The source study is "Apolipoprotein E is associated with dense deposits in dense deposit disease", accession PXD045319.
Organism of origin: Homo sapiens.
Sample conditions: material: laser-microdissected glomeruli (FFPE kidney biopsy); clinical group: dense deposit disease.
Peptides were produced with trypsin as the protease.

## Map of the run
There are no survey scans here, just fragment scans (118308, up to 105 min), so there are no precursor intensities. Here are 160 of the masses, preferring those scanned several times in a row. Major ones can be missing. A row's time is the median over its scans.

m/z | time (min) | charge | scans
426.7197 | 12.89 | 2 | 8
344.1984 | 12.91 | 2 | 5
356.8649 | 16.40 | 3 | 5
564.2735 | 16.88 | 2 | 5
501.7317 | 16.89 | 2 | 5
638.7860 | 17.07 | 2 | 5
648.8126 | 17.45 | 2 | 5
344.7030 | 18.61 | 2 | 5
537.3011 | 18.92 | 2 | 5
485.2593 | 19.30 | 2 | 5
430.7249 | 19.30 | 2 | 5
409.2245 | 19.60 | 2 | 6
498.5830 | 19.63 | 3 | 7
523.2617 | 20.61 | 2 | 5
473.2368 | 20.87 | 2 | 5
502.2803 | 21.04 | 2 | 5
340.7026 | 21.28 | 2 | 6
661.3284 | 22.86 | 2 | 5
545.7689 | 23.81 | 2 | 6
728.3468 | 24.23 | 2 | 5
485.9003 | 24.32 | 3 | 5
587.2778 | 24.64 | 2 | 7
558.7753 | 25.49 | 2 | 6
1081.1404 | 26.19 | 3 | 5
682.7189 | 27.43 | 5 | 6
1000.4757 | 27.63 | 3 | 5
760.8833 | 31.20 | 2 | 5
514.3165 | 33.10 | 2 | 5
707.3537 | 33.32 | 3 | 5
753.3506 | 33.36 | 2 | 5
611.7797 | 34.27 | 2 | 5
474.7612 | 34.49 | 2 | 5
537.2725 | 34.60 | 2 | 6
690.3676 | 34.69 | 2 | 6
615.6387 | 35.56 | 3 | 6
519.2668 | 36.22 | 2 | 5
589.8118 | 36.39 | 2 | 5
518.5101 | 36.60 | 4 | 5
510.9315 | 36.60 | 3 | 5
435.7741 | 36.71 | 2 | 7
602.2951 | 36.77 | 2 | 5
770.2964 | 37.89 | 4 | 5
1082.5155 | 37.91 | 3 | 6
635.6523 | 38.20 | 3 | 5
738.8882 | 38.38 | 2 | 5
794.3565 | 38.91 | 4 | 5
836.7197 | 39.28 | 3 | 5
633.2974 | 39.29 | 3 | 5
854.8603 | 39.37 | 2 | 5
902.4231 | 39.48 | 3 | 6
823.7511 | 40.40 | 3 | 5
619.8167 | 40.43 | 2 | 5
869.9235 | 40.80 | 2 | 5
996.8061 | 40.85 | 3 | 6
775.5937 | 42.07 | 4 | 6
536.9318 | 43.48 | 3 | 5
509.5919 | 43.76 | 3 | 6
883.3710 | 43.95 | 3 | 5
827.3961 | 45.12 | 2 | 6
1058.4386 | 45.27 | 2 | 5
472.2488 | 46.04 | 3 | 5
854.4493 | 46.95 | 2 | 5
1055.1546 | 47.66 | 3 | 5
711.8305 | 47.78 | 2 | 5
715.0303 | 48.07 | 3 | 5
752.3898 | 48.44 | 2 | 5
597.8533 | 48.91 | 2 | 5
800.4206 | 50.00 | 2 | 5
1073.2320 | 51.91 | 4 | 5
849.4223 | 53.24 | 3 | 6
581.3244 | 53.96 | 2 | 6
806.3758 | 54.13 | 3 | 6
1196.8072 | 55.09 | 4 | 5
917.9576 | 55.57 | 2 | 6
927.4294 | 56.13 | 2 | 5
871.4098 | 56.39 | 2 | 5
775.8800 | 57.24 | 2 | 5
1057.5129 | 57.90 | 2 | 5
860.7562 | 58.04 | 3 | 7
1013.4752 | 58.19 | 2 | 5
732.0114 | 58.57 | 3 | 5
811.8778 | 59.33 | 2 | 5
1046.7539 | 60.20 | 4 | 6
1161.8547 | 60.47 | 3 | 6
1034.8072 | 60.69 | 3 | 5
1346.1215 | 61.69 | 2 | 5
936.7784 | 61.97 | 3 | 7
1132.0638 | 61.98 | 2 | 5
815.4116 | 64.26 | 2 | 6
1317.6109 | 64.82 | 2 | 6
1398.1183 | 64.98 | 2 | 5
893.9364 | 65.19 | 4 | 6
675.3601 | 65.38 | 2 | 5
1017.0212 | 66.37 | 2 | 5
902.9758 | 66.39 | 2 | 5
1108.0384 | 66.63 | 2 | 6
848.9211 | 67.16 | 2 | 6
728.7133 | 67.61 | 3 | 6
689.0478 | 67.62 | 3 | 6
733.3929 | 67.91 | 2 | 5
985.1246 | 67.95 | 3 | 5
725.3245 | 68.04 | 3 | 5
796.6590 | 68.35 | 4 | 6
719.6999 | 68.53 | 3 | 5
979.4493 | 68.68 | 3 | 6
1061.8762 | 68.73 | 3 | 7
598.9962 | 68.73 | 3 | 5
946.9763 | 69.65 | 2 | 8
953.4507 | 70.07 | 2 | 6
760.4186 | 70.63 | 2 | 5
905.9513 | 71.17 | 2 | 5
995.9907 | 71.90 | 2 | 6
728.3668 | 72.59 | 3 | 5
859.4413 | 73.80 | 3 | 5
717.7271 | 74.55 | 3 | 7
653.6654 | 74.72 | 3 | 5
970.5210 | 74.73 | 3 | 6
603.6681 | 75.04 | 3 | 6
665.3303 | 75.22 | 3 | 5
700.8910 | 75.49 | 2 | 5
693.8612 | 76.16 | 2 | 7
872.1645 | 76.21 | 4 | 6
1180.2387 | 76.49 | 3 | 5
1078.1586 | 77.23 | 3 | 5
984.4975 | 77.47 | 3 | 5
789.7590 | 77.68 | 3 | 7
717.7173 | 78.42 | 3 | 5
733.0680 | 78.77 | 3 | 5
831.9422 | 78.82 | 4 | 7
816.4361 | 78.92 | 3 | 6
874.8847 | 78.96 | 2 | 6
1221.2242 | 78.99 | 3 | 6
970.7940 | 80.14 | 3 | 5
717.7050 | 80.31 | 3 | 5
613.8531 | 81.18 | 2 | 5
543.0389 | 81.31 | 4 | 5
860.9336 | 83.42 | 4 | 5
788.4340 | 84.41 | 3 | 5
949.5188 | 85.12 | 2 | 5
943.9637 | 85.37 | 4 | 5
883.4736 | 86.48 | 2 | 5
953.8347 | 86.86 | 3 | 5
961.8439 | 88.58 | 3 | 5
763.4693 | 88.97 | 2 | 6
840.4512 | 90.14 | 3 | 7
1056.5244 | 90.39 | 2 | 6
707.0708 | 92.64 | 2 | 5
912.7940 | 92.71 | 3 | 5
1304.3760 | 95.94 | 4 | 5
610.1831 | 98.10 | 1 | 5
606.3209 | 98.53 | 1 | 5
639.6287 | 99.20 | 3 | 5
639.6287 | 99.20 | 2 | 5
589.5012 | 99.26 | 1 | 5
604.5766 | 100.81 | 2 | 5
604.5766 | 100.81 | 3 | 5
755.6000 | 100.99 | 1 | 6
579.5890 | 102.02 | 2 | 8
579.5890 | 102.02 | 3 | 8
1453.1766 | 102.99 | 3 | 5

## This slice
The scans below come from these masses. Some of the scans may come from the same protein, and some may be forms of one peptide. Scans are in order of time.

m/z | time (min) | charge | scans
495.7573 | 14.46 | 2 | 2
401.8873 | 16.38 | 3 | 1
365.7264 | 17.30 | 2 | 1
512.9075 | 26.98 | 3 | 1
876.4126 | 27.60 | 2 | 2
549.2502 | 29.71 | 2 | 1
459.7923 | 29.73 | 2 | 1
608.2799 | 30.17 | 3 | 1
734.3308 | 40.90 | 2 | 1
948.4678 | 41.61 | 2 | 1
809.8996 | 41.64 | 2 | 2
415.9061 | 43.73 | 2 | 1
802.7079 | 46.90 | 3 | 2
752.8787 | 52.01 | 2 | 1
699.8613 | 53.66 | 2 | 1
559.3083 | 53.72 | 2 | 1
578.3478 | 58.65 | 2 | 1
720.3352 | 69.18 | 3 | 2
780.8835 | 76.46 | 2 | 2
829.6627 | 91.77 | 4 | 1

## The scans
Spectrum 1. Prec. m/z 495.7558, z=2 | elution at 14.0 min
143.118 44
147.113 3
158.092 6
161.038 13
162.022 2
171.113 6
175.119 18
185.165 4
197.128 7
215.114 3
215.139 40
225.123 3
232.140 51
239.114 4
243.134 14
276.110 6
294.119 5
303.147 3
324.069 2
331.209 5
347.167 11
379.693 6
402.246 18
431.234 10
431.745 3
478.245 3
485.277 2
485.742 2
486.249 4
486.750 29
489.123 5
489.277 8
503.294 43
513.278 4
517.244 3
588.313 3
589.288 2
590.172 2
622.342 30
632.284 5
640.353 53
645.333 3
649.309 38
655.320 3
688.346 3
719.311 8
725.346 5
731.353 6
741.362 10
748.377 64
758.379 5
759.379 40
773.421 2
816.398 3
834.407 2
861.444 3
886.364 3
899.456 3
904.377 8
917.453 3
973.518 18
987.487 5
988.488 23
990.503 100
Assignment: EIVC[Carbamidomethyl]K[Methyl]DGR
P(correct): 0.90
Not ruled out: -
Protein: Complement factor H-related protein 5 (CFHR5, Q9BXR6)
Ion assignments: 158.092 = y1-NH3 | 175.119 = y1 | 215.114 = y2-NH3 | 215.139 = a2 | 225.123 = b2-H2O | 232.140 = y2 | 243.134 = b2 | 303.147 = C[Carbamidomethyl]K[Methyl] internal | 347.167 = y3 | 431.234 = y7++ | 486.750 = precursor-H2O++ | 489.277 = y4 | 517.244 = VC[Carbamidomethyl]K[Methyl]D internal | 632.284 = y5-NH3 | 649.309 = y5 | 731.353 = y6-NH3 | 741.362 = b6-H2O | 748.377 = y6 | 816.398 = b7 | 990.503 = precursor

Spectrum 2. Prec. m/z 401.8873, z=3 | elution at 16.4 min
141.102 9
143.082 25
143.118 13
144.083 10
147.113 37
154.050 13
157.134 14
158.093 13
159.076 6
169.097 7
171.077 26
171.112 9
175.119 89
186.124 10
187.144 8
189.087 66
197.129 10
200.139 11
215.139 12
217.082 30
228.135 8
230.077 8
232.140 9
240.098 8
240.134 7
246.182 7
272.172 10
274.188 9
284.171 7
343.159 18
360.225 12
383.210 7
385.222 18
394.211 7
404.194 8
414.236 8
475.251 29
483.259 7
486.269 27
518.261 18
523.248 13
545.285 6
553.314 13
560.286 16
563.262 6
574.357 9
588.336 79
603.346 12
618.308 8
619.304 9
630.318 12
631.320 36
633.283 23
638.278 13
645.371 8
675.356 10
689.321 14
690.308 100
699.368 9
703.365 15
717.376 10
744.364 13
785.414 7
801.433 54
Assignment: no reliable match

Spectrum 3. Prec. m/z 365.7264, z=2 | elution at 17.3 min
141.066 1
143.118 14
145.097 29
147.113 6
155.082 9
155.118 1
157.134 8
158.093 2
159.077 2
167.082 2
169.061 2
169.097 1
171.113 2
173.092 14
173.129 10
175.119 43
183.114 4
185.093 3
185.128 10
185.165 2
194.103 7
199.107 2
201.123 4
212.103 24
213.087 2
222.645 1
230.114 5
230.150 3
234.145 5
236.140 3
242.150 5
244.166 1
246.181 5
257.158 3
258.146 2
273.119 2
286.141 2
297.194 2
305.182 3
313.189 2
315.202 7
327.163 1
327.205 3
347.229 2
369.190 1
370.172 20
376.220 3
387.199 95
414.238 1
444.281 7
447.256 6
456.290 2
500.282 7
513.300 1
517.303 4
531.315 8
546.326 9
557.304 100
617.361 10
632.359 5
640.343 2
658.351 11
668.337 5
Assignment: IAVAAASK
P(correct): 0.90
Not ruled out: -
Protein: Cellular retinoic acid-binding protein 2 (CRABP2, P29373)
Ion assignments: 147.113 = y1 | 157.134 = a2 | 185.128 = b2 | 234.145 = y2 | 305.182 = y3 | 376.220 = y4 | 447.256 = y5 | 546.326 = y6 | 617.361 = y7

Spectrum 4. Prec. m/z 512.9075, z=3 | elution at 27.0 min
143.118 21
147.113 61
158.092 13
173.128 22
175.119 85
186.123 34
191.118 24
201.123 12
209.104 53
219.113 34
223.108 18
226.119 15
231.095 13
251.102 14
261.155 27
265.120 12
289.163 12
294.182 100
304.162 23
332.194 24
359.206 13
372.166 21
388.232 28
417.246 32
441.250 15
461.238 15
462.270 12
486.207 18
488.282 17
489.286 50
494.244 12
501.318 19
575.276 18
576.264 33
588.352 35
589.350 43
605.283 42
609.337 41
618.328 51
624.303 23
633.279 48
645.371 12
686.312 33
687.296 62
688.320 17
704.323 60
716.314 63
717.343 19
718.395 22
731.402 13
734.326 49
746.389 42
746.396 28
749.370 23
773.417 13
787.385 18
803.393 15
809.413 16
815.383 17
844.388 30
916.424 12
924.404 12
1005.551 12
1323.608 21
Assignment: AHYGGFTVQN[Deamidated]EANK
P(correct): 0.90
Not ruled out: AHYGGFTVQ[Deamidated]NEANK 0.10
Protein: Fibrinogen beta chain (FGB, P02675)
Ion assignments for the first candidate: 147.113 = y1 | 209.104 = b2 | 261.155 = y2 | 332.194 = y3 | 372.166 = b3 | 461.238 = y4 | 486.207 = b5 | 576.264 = y5 | 605.283 = a6 | 633.279 = b6 | 686.312 = y6-H2O | 687.296 = y6-NH3 | 704.323 = y6 | 716.314 = b7-H2O | 734.326 = b7 | 803.393 = y7 | 815.383 = b8-H2O

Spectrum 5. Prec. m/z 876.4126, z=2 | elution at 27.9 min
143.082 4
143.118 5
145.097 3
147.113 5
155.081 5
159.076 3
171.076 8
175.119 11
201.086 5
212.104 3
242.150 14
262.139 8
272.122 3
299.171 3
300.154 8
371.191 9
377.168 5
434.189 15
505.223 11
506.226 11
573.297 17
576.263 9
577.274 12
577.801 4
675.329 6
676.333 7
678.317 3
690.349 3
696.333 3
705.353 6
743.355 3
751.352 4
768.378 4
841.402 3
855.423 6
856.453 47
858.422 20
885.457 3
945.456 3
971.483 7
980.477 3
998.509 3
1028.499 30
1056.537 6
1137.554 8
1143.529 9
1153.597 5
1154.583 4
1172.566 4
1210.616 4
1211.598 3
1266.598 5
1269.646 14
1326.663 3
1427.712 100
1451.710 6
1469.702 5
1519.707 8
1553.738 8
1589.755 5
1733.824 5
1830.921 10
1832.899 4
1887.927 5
Assignment: ASAQQENSSTC[Carbamidomethyl]IGSAIK
P(correct): 0.55
Not ruled out: -
Protein: CDKN2A-interacting protein (CDKN2AIP, Q9NXV6), if the peptide is right
Ion assignments: 147.113 = y1 | 159.076 = b2 | 212.104 = b3-H2O | 1137.554 = y11 | 1266.598 = y12

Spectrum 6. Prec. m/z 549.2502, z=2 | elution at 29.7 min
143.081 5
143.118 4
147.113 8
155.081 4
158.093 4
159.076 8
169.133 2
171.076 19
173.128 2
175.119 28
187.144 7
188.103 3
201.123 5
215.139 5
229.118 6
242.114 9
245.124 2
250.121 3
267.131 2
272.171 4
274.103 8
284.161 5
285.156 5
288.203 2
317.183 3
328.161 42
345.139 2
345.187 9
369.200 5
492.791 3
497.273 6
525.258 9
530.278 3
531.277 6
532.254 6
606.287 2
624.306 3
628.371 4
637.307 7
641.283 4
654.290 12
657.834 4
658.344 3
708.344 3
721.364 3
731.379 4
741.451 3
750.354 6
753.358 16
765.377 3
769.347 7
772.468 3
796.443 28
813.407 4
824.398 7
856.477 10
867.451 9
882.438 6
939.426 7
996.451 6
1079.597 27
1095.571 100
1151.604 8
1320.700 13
Assignment: TGDAVEFQCK
P(correct): 0.99
Not ruled out: -
Protein: Complement factor H-related protein 5 (CFHR5, Q9BXR6)
Ion assignments: 147.113 = y1 | 159.076 = b2 | 250.121 = y2 | 274.103 = b3 | 345.139 = b4 | 654.290 = y5 | 753.358 = y6 | 824.398 = y7 | 939.426 = y8 | 996.451 = y9

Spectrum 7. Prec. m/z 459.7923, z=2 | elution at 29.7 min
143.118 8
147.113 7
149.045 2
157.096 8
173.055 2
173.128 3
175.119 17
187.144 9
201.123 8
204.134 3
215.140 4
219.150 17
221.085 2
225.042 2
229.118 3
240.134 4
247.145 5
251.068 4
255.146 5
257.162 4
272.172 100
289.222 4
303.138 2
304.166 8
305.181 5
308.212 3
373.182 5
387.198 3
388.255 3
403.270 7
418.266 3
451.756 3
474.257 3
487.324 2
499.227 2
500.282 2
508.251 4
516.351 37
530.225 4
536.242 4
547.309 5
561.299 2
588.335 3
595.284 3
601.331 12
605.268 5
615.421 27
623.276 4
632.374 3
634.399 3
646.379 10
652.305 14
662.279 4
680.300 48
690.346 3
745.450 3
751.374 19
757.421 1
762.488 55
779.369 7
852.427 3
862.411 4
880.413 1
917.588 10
Assignment: KLLLFER
P(correct): 0.65
Not ruled out: -
Protein: Vacuolar protein sorting-associated protein 41 homolog (VPS41, P49754), if the peptide is right
Ion assignments: 175.119 = y1 | 304.166 = y2 | 308.212 = b5++ | 615.421 = b5
Likely co-fragmented peptide: RESYSGVTLDPR [z=3] - 272.172 = y2 | 373.182 = b3 | 387.198 = y3 | 500.282 = y4 | 536.242 = b4 | 601.331 = y5 | 623.276 = b5 | 680.300 = b6 | 757.421 = y7 | 779.369 = b7 | 880.413 = b8

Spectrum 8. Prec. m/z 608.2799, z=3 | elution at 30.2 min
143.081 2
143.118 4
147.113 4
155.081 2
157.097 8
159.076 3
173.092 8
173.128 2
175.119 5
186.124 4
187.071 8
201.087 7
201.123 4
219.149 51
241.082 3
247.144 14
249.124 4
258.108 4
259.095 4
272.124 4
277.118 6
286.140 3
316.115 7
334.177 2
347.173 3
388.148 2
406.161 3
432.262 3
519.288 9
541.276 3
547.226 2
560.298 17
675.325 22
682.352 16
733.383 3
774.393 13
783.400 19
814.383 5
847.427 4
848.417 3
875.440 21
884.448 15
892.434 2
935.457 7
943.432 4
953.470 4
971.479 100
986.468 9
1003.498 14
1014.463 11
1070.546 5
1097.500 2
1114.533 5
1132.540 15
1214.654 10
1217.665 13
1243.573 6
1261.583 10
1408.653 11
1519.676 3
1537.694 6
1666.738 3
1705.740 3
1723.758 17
Assignment: VGEEFEEQTVDGRPCK
P(correct): 0.99
Not ruled out: -
Protein: Cellular retinoic acid-binding protein 2 (CRABP2, P29373)
Ion assignments: 147.113 = y1 | 157.097 = b2 | 272.124 = VDG internal | 286.140 = b3 | 316.115 = GEE internal | 347.173 = y3 | 388.148 = EEF-H2O internal | 406.161 = EEF internal | 560.298 = y5 | 675.325 = y6 | 774.393 = y7 | 875.440 = y8 | 986.468 = y9-NH3 | 1003.498 = y9 | 1114.533 = y10-H2O | 1132.540 = y10 | 1243.573 = y11-H2O | 1261.583 = y11 | 1408.653 = y12 | 1519.676 = y13-H2O | 1537.694 = y13 | 1666.738 = y14 | 1705.740 = y15-H2O | 1723.758 = y15

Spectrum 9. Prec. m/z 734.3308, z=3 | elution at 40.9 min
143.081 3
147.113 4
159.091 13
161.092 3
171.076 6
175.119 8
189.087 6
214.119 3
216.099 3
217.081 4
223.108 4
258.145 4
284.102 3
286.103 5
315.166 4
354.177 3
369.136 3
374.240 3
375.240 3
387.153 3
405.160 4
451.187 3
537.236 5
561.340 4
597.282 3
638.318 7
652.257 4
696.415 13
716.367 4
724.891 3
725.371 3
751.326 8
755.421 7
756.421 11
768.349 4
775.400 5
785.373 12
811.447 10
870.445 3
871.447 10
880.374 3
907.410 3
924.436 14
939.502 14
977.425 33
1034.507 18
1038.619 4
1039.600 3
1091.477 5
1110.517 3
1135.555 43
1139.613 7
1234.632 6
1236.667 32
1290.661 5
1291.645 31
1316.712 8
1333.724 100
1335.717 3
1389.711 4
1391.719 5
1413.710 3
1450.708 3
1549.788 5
Assignment: HSVC[Carbamidomethyl]INGK[Formyl]WNPEVDC[Carbamidomethyl]TEK
P(correct): 0.90
Not ruled out: -
Protein: Complement factor H-related protein 5 (CFHR5, Q9BXR6)
Ion assignments: 147.113 = y1 | 159.091 = imm W | 258.145 = y2-H2O | 537.236 = y4 | 597.282 = b5 | 652.257 = y5 | 751.326 = y6 | 768.349 = b7 | 880.374 = y7 | 907.410 = b8-NH3 | 924.436 = b8 | 977.425 = y8 | 1091.477 = y9 | 1110.517 = b9

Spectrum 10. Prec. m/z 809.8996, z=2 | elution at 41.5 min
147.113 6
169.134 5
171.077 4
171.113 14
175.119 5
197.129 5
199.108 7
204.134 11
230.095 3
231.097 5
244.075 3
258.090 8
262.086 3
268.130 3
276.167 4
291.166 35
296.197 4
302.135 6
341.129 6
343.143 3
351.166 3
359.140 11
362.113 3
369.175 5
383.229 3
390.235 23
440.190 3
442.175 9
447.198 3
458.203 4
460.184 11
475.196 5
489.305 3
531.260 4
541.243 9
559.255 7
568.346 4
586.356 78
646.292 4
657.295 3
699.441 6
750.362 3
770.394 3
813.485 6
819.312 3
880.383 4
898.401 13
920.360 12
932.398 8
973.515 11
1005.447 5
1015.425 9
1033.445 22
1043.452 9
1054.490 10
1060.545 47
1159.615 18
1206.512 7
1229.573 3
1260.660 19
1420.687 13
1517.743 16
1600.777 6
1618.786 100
Assignment: TPC[Carbamidomethyl]TVSC[Carbamidomethyl]NIPVVSGK
P(correct): 0.99
Not ruled out: -
Protein: Fibrinogen beta chain (FGB, P02675)
Ion assignments: 147.113 = y1 | 169.134 = PV-CO internal | 171.113 = a2 | 197.129 = PV internal | 199.108 = b2 | 204.134 = y2 | 230.095 = PC[Carbamidomethyl]-CO internal | 244.075 = C[Carbamidomethyl]T-H2O internal | 258.090 = PC[Carbamidomethyl] internal | 262.086 = C[Carbamidomethyl]T internal | 291.166 = y3 | 296.197 = PVV internal | 341.129 = b3-H2O | 359.140 = b3 | 362.113 = SC[Carbamidomethyl]N internal | 383.229 = PVVS internal | 390.235 = y4 | 442.175 = b4-H2O | 458.203 = PC[Carbamidomethyl]TV internal | 460.184 = b4 | 475.196 = SC[Carbamidomethyl]NI internal | 489.305 = y5 | 531.260 = a5 | 541.243 = b5-H2O | 559.255 = b5 | 568.346 = y6-H2O | 586.356 = y6 | 646.292 = b6 | 699.441 = y7 | 813.485 = y8 | 920.360 = b8 | 973.515 = y9 | 1005.447 = a9 | 1015.425 = b9-H2O | 1033.445 = b9 | 1060.545 = y10 | 1159.615 = y11 | 1229.573 = b11 | 1260.660 = y12 | 1420.687 = y13 | 1517.743 = y14 | 1618.786 = precursor

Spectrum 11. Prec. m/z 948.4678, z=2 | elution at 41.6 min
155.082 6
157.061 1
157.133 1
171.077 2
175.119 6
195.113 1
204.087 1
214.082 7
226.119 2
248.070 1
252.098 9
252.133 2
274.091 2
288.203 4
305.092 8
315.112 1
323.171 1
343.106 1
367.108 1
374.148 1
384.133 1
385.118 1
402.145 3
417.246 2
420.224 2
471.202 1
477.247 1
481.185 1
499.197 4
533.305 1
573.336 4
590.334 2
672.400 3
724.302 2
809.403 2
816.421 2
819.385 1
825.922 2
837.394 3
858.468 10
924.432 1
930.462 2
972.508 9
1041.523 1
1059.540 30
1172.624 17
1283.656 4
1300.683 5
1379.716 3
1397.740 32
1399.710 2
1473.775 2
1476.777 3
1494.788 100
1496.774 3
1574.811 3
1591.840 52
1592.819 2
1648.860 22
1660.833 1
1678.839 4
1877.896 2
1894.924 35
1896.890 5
Assignment: SC[Carbamidomethyl]GPPPQLSNGEVK[Formyl]EIR
P(correct): 0.90
Not ruled out: -
Protein: Complement factor H-related protein 5 (CFHR5, Q9BXR6)
Ion assignments: 155.082 = GP internal | 175.119 = y1 | 195.113 = PP internal | 226.119 = PQ internal | 248.070 = b2 | 252.133 = GPP internal | 288.203 = y2 | 305.092 = b3 | 315.112 = C[Carbamidomethyl]GP internal | 323.171 = PPQ internal | 374.148 = a4 | 384.133 = b4-H2O | 402.145 = b4 | 417.246 = y3 | 420.224 = PPPQ internal | 471.202 = a5 | 481.185 = b5-H2O | 499.197 = b5 | 533.305 = PPPQL internal | 573.336 = y4 | 672.400 = y5 | 724.302 = b7 | 809.403 = a8 | 816.421 = y15-NH3++ | 819.385 = b8-H2O | 837.394 = b8 | 858.468 = y7 | 924.432 = b9 | 972.508 = y8 | 1041.523 = y9-H2O | 1059.540 = y9 | 1172.624 = y10 | 1283.656 = y11-NH3 | 1300.683 = y11 | 1379.716 = y12-H2O | 1397.740 = y12 | 1476.777 = y13-H2O | 1494.788 = y13 | 1574.811 = y14-NH3 | 1591.840 = y14 | 1648.860 = y15

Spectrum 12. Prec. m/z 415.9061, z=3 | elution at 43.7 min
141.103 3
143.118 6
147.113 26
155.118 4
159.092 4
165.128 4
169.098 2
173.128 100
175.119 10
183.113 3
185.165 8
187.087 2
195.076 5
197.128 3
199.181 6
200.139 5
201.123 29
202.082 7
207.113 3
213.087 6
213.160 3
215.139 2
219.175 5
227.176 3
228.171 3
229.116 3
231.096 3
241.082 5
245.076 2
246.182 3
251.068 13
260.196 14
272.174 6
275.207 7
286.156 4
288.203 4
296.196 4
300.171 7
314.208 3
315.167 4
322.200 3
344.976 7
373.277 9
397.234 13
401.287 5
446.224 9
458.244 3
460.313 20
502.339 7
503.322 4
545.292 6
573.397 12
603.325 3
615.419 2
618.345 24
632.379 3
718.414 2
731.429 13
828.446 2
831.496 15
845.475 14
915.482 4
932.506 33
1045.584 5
Assignment: SLLSNLDEVKK
P(correct): 0.99
Not ruled out: -
Protein: Programmed cell death 6-interacting protein (PDCD6IP, Q8WUM4)
Ion assignments: 147.113 = y1 | 173.128 = a2 | 183.113 = b2-H2O | 199.181 = LL-CO internal | 201.123 = b2 | 202.082 = SN internal | 227.176 = LL internal | 228.171 = VK internal | 229.116 = LD internal | 245.076 = DE internal | 275.207 = y2 | 296.196 = b3-H2O | 314.208 = b3 | 315.167 = LSN internal | 458.244 = y8-NH3++ | 503.322 = y4 | 618.345 = y5 | 731.429 = y6 | 828.446 = y7-NH3 | 845.475 = y7 | 915.482 = y8-NH3 | 932.506 = y8 | 1045.584 = y9

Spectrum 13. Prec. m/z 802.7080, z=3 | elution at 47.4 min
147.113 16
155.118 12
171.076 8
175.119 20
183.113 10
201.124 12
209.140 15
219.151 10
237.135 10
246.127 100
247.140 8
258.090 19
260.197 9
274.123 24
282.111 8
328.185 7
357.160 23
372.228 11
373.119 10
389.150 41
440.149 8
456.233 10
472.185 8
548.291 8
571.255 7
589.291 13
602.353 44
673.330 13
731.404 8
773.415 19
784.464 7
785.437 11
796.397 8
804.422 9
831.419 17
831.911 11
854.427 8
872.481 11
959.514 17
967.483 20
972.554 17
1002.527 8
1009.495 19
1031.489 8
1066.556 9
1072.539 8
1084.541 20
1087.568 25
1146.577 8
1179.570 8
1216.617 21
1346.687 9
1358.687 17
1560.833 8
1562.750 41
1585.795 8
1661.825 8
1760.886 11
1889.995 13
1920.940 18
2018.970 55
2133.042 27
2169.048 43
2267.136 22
Assignment: C[Carbamidomethyl]LDPC[Carbamidomethyl]VVSEENMNKN[Deamidated]NIQLK
P(correct): 0.30
Not ruled out: C[Carbamidomethyl]LDPC[Carbamidomethyl]VVSEENMN[Deamidated]KNNIQLK 0.30; C[Carbamidomethyl]LDPC[Carbamidomethyl]VVSEENMNKNN[Deamidated]IQLK 0.25; C[Carbamidomethyl]LDPC[Carbamidomethyl]VVSEENMNKNNIQ[Deamidated]LK 0.10
Protein: Complement factor H-related protein 5 (CFHR5, Q9BXR6)
Ion assignments for the first candidate: 147.113 = y1 | 246.127 = a2 | 260.197 = y2 | 274.123 = b2 | 357.160 = PC[Carbamidomethyl]V internal | 373.119 = DPC[Carbamidomethyl] internal | 389.150 = b3 | 456.233 = PC[Carbamidomethyl]VV internal | 472.185 = DPC[Carbamidomethyl]V internal | 673.330 = y17+++ | 831.419 = y14++ | 972.554 = y8 | 1009.495 = y17++ | 1346.687 = y11 | 1562.750 = y13 | 1661.825 = y14 | 1760.886 = y15 | 1920.940 = y16 | 2133.042 = y18

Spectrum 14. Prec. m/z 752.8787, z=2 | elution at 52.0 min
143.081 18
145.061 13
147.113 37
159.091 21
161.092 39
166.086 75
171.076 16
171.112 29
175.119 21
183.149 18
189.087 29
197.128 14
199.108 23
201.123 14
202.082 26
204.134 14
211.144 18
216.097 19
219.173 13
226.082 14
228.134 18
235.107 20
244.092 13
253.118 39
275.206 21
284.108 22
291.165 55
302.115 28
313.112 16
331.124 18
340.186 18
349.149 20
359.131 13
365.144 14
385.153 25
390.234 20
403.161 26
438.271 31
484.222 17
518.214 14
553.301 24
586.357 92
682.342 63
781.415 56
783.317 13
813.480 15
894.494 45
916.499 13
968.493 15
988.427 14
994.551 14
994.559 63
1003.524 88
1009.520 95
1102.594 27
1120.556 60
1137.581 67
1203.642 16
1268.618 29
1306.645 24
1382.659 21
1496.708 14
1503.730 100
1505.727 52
Relative to scan 10, the neutral mass is about 114.04 Da lighter. Recurring here: that scan's b2, y1, y2, y3, y4, y6 and y8. Moved by the same mass: scan 10's y13 to 1306.645.
Assignment: TPCTVSCNIPVVSGK
P(correct): 0.99
Not ruled out: -
Protein: Fibrinogen beta chain (FGB, P02675)
Ion assignments: 147.113 = y1 | 171.112 = a2 | 199.108 = b2 | 204.134 = y2 | 284.108 = b3-H2O | 291.165 = y3 | 302.115 = b3 | 385.153 = b4-H2O | 390.234 = y4 | 403.161 = b4 | 484.222 = b5-H2O | 586.357 = y6 | 813.480 = y8 | 916.499 = y9 | 1003.524 = y10 | 1102.594 = y11 | 1203.642 = y12 | 1306.645 = y13

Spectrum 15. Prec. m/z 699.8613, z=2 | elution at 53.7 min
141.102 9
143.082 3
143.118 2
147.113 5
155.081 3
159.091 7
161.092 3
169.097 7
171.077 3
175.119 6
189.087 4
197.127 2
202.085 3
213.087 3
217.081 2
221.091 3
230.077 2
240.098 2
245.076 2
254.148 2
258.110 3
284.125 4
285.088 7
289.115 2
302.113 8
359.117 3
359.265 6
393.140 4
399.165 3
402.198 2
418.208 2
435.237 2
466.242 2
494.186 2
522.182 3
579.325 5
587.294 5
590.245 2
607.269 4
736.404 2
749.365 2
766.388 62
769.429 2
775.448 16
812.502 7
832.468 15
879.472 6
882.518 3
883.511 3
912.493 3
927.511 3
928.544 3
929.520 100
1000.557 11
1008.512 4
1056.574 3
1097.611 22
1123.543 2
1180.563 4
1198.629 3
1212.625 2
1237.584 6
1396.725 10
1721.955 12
Assignment: WDPAPGPVLQYR
P(correct): 0.99
Not ruled out: -
Protein: Collagen alpha-1(XII) chain (COL12A1, Q99715)
Ion assignments: 141.102 = PA-CO internal | 155.081 = PG internal | 159.091 = imm W | 169.097 = PA internal | 175.119 = y1 | 197.127 = PV internal | 213.087 = DP internal | 254.148 = GPV internal | 284.125 = DPA internal | 302.113 = b2 | 399.165 = b3 | 466.242 = y3 | 579.325 = y4 | 775.448 = y6 | 832.468 = y7 | 912.493 = y8-NH3 | 929.520 = y8 | 1000.557 = y9 | 1097.611 = y10

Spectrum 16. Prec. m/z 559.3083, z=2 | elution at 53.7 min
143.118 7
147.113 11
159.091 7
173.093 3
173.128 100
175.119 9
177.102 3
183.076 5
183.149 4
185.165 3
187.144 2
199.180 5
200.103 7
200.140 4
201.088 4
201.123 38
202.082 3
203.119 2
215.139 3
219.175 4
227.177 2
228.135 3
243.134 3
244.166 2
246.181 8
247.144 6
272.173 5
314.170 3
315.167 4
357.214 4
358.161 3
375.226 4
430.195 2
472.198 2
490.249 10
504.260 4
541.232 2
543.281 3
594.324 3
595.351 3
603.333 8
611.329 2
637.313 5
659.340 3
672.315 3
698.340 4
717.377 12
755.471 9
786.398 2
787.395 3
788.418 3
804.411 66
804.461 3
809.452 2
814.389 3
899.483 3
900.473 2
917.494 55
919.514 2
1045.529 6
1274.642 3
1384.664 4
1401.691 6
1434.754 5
Against scan 12, the neutral mass is about 128.09 Da lighter. The peaks in common include that scan's b2 and y1. Shifted by that mass: scan 12's y4 to 375.226 (y3 here), y5 to 490.249 (y4 here), y6 to 603.333 (y5 here), y7 to 717.377 (y6 here), y8 to 804.411 (y7 here).
Assignment: SLLSNLDEVK
P(correct): 0.99
Not ruled out: -
Protein: Programmed cell death 6-interacting protein (PDCD6IP, Q8WUM4)
Ion assignments: 147.113 = y1 | 173.128 = a2 | 199.180 = LL-CO internal | 200.140 = NL-CO internal | 201.123 = b2 | 202.082 = SN internal | 227.177 = LL internal | 228.135 = NL internal | 246.181 = y2 | 315.167 = LSN internal | 357.214 = y3-H2O | 358.161 = LDE internal | 375.226 = y3 | 430.195 = SNLD internal | 490.249 = y4 | 603.333 = y5 | 717.377 = y6 | 786.398 = y7-H2O | 804.411 = y7 | 899.483 = y8-H2O | 900.473 = y8-NH3 | 917.494 = y8

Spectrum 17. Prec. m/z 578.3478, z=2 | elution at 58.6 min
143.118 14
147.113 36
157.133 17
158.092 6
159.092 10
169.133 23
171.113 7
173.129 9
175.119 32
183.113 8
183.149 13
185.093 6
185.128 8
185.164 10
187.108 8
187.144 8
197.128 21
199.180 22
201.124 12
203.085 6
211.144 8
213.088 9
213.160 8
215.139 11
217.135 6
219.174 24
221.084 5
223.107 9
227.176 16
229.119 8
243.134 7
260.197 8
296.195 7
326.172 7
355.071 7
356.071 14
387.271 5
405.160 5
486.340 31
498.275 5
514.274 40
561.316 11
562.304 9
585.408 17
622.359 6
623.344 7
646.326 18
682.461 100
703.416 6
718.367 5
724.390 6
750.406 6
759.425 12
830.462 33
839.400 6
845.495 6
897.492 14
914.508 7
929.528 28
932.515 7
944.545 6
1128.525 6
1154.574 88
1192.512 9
Assignment: no confident match

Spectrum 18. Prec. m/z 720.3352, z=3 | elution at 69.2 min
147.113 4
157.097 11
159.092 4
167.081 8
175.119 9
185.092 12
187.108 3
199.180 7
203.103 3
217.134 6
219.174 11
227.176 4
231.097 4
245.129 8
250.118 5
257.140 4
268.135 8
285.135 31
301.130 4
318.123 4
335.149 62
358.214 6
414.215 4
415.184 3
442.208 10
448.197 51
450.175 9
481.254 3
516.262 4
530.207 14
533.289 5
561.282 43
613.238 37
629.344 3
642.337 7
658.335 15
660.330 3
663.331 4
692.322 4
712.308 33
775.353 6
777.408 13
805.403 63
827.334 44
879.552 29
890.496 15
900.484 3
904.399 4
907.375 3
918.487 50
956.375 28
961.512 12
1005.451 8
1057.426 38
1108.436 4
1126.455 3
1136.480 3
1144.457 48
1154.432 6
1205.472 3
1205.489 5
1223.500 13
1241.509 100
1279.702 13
Assignment: FHYLPFLPSTEDVYDC[Carbamidomethyl]R
P(correct): 0.99
Not ruled out: -
Protein: HLA class II histocompatibility antigen, DR alpha chain (HLA-DRA, P01903)
Ion assignments: 157.097 = PS-CO internal | 167.081 = PS-H2O internal | 175.119 = y1 | 185.092 = PS internal | 203.103 = TE-CO internal | 217.134 = PF-CO internal | 231.097 = TE internal | 245.129 = PF internal | 257.140 = a2 | 285.135 = b2 | 301.130 = HY internal | 318.123 = y2-NH3 | 335.149 = y2 | 358.214 = LPF internal | 414.215 = HYL internal | 415.184 = PSTE internal | 448.197 = b3 | 450.175 = y3 | 530.207 = PSTED internal | 533.289 = a4 | 561.282 = b4 | 613.238 = y4 | 658.335 = b5 | 712.308 = y5 | 777.408 = a6 | 805.403 = b6 | 827.334 = y6 | 890.496 = a7 | 900.484 = b7-H2O | 918.487 = b7 | 956.375 = y7 | 1057.426 = y8 | 1126.455 = y9-H2O | 1144.457 = y9 | 1223.500 = y10-H2O | 1241.509 = y10

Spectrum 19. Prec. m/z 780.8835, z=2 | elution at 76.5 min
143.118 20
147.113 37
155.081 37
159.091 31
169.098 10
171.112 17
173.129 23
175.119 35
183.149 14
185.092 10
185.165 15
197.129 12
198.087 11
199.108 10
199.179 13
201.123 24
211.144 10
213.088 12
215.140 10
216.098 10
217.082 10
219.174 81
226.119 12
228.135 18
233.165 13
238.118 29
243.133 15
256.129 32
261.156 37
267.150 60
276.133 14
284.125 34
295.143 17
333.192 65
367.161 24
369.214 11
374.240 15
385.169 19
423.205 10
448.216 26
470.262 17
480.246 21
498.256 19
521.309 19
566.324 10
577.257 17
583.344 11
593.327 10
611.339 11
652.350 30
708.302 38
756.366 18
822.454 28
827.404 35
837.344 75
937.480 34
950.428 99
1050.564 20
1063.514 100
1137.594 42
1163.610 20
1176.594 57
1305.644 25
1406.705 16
Assignment: GPTELLIEMEDWK
P(correct): 0.99
Not ruled out: -
Protein: Fibrinogen beta chain (FGB, P02675)
Ion assignments: 147.113 = y1 | 155.081 = b2 | 159.091 = imm W | 171.112 = PT-CO internal | 199.108 = PT internal | 215.140 = EL-CO internal | 228.135 = a3 | 238.118 = b3-H2O | 243.133 = EL internal | 256.129 = b3 | 333.192 = y2 | 367.161 = b4-H2O | 385.169 = b4 | 448.216 = y3 | 470.262 = a5 | 480.246 = b5-H2O | 498.256 = b5 | 577.257 = y4 | 583.344 = a6 | 593.327 = b6-H2O | 611.339 = b6 | 708.302 = y5 | 837.344 = y6 | 950.428 = y7 | 1063.514 = y8 | 1176.594 = y9 | 1305.644 = y10

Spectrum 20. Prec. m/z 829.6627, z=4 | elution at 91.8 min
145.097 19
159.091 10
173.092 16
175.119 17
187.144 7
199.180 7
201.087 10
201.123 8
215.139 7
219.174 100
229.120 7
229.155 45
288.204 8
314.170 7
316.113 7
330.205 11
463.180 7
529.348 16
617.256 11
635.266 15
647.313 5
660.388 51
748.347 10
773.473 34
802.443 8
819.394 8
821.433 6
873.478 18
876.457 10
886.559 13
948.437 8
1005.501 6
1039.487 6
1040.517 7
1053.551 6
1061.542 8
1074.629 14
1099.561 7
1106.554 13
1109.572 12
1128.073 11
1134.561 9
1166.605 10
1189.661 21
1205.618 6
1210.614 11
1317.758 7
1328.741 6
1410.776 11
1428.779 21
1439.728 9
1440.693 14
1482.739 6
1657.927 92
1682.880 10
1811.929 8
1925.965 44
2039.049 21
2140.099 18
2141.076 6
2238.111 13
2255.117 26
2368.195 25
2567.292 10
Assignment: TAFDEAIAELDTLNEDSYKDSTLIMQLLR
P(correct): 0.99
Not ruled out: -
Protein: 14-3-3 protein theta (YWHAQ, P27348)
Ion assignments: 145.097 = a2 | 173.092 = b2 | 175.119 = y1 | 187.144 = TL-CO internal | 201.087 = EA internal | 201.123 = LD-CO internal | 215.139 = TL internal | 229.120 = LD internal | 288.204 = y2 | 314.170 = EAI internal | 316.113 = DEA internal | 463.180 = AFDE internal | 529.348 = y4 | 617.256 = b6-H2O | 635.266 = b6 | 660.388 = y5 | 748.347 = b7 | 773.473 = y6 | 819.394 = b8 | 886.559 = y7 | 948.437 = b9 | 1061.542 = y18-H2O++ | 1074.629 = y9 | 1128.073 = y19++ | 1189.661 = y10 | 1317.758 = y11 | 1682.880 = y14 | 1811.929 = y15 | 1925.965 = y16 | 2039.049 = y17 | 2140.099 = y18 | 2238.111 = y19-NH3 | 2255.117 = y19 | 2368.195 = y20
Likely co-fragmented peptide: LIQLAEGNLNTLVTEMNELLTR [z=3] - 876.457 = y7 | 1005.501 = y8 | 1106.554 = y9 | 1205.618 = y10

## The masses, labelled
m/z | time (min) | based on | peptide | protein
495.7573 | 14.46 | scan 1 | EIVC[Carbamidomethyl]K[Methyl]DGR | CFHR5
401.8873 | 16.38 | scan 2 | unknown | -
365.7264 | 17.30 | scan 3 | IAVAAASK | CRABP2
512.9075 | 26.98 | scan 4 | AHYGGFTVQN[Deamidated]EANK (site uncertain) | FGB
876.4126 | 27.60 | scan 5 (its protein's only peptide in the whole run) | ASAQQENSSTC[Carbamidomethyl]IGSAIK (uncertain) | CDKN2AIP, if the peptide is right (rests on one peptide)
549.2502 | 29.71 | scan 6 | TGDAVEFQCK | CFHR5
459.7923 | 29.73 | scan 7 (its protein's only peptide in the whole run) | KLLLFER (uncertain) | VPS41, if the peptide is right (rests on one peptide)
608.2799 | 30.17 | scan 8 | VGEEFEEQTVDGRPCK | CRABP2
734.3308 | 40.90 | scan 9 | HSVC[Carbamidomethyl]INGK[Formyl]WNPEVDC[Carbamidomethyl]TEK | CFHR5
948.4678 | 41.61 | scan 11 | SC[Carbamidomethyl]GPPPQLSNGEVK[Formyl]EIR | CFHR5
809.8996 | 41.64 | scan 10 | TPC[Carbamidomethyl]TVSC[Carbamidomethyl]NIPVVSGK | FGB
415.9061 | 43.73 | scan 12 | SLLSNLDEVKK | PDCD6IP
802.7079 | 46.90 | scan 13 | C[Carbamidomethyl]LDPC[Carbamidomethyl]VVSEENMNKN[Deamidated]NIQLK (site uncertain) | CFHR5
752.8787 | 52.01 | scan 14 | TPCTVSCNIPVVSGK | FGB
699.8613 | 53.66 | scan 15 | WDPAPGPVLQYR | COL12A1
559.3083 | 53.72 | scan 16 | SLLSNLDEVK | PDCD6IP
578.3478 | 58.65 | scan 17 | unknown | -
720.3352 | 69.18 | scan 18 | FHYLPFLPSTEDVYDC[Carbamidomethyl]R | HLA-DRA
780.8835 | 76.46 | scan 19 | GPTELLIEMEDWK | FGB
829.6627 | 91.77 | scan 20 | TAFDEAIAELDTLNEDSYKDSTLIMQLLR | YWHAQ

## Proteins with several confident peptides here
- Scans 1, 6, 9, 11 and 13: 5 peptides of Complement factor H-related protein 5 (CFHR5, Q9BXR6). These scans cover residues 207-223, 367-384, 428-435, 503-522 and 533-542 of its 569 residues.
- Scans 3 and 8: 2 peptides of Cellular retinoic acid-binding protein 2 (CRABP2, P29373). These scans cover residues 32-39 and 68-83 of its 138 residues.
- Scans 4, 10, 14 and 19: 3 peptides of Fibrinogen beta chain (FGB, P02675). These scans cover residues 225-239, 336-348 and 354-367 of its 491 residues.
- Scans 12 and 16: 2 peptides of Programmed cell death 6-interacting protein (PDCD6IP, Q8WUM4). These scans cover residues 554-564 of its 868 residues.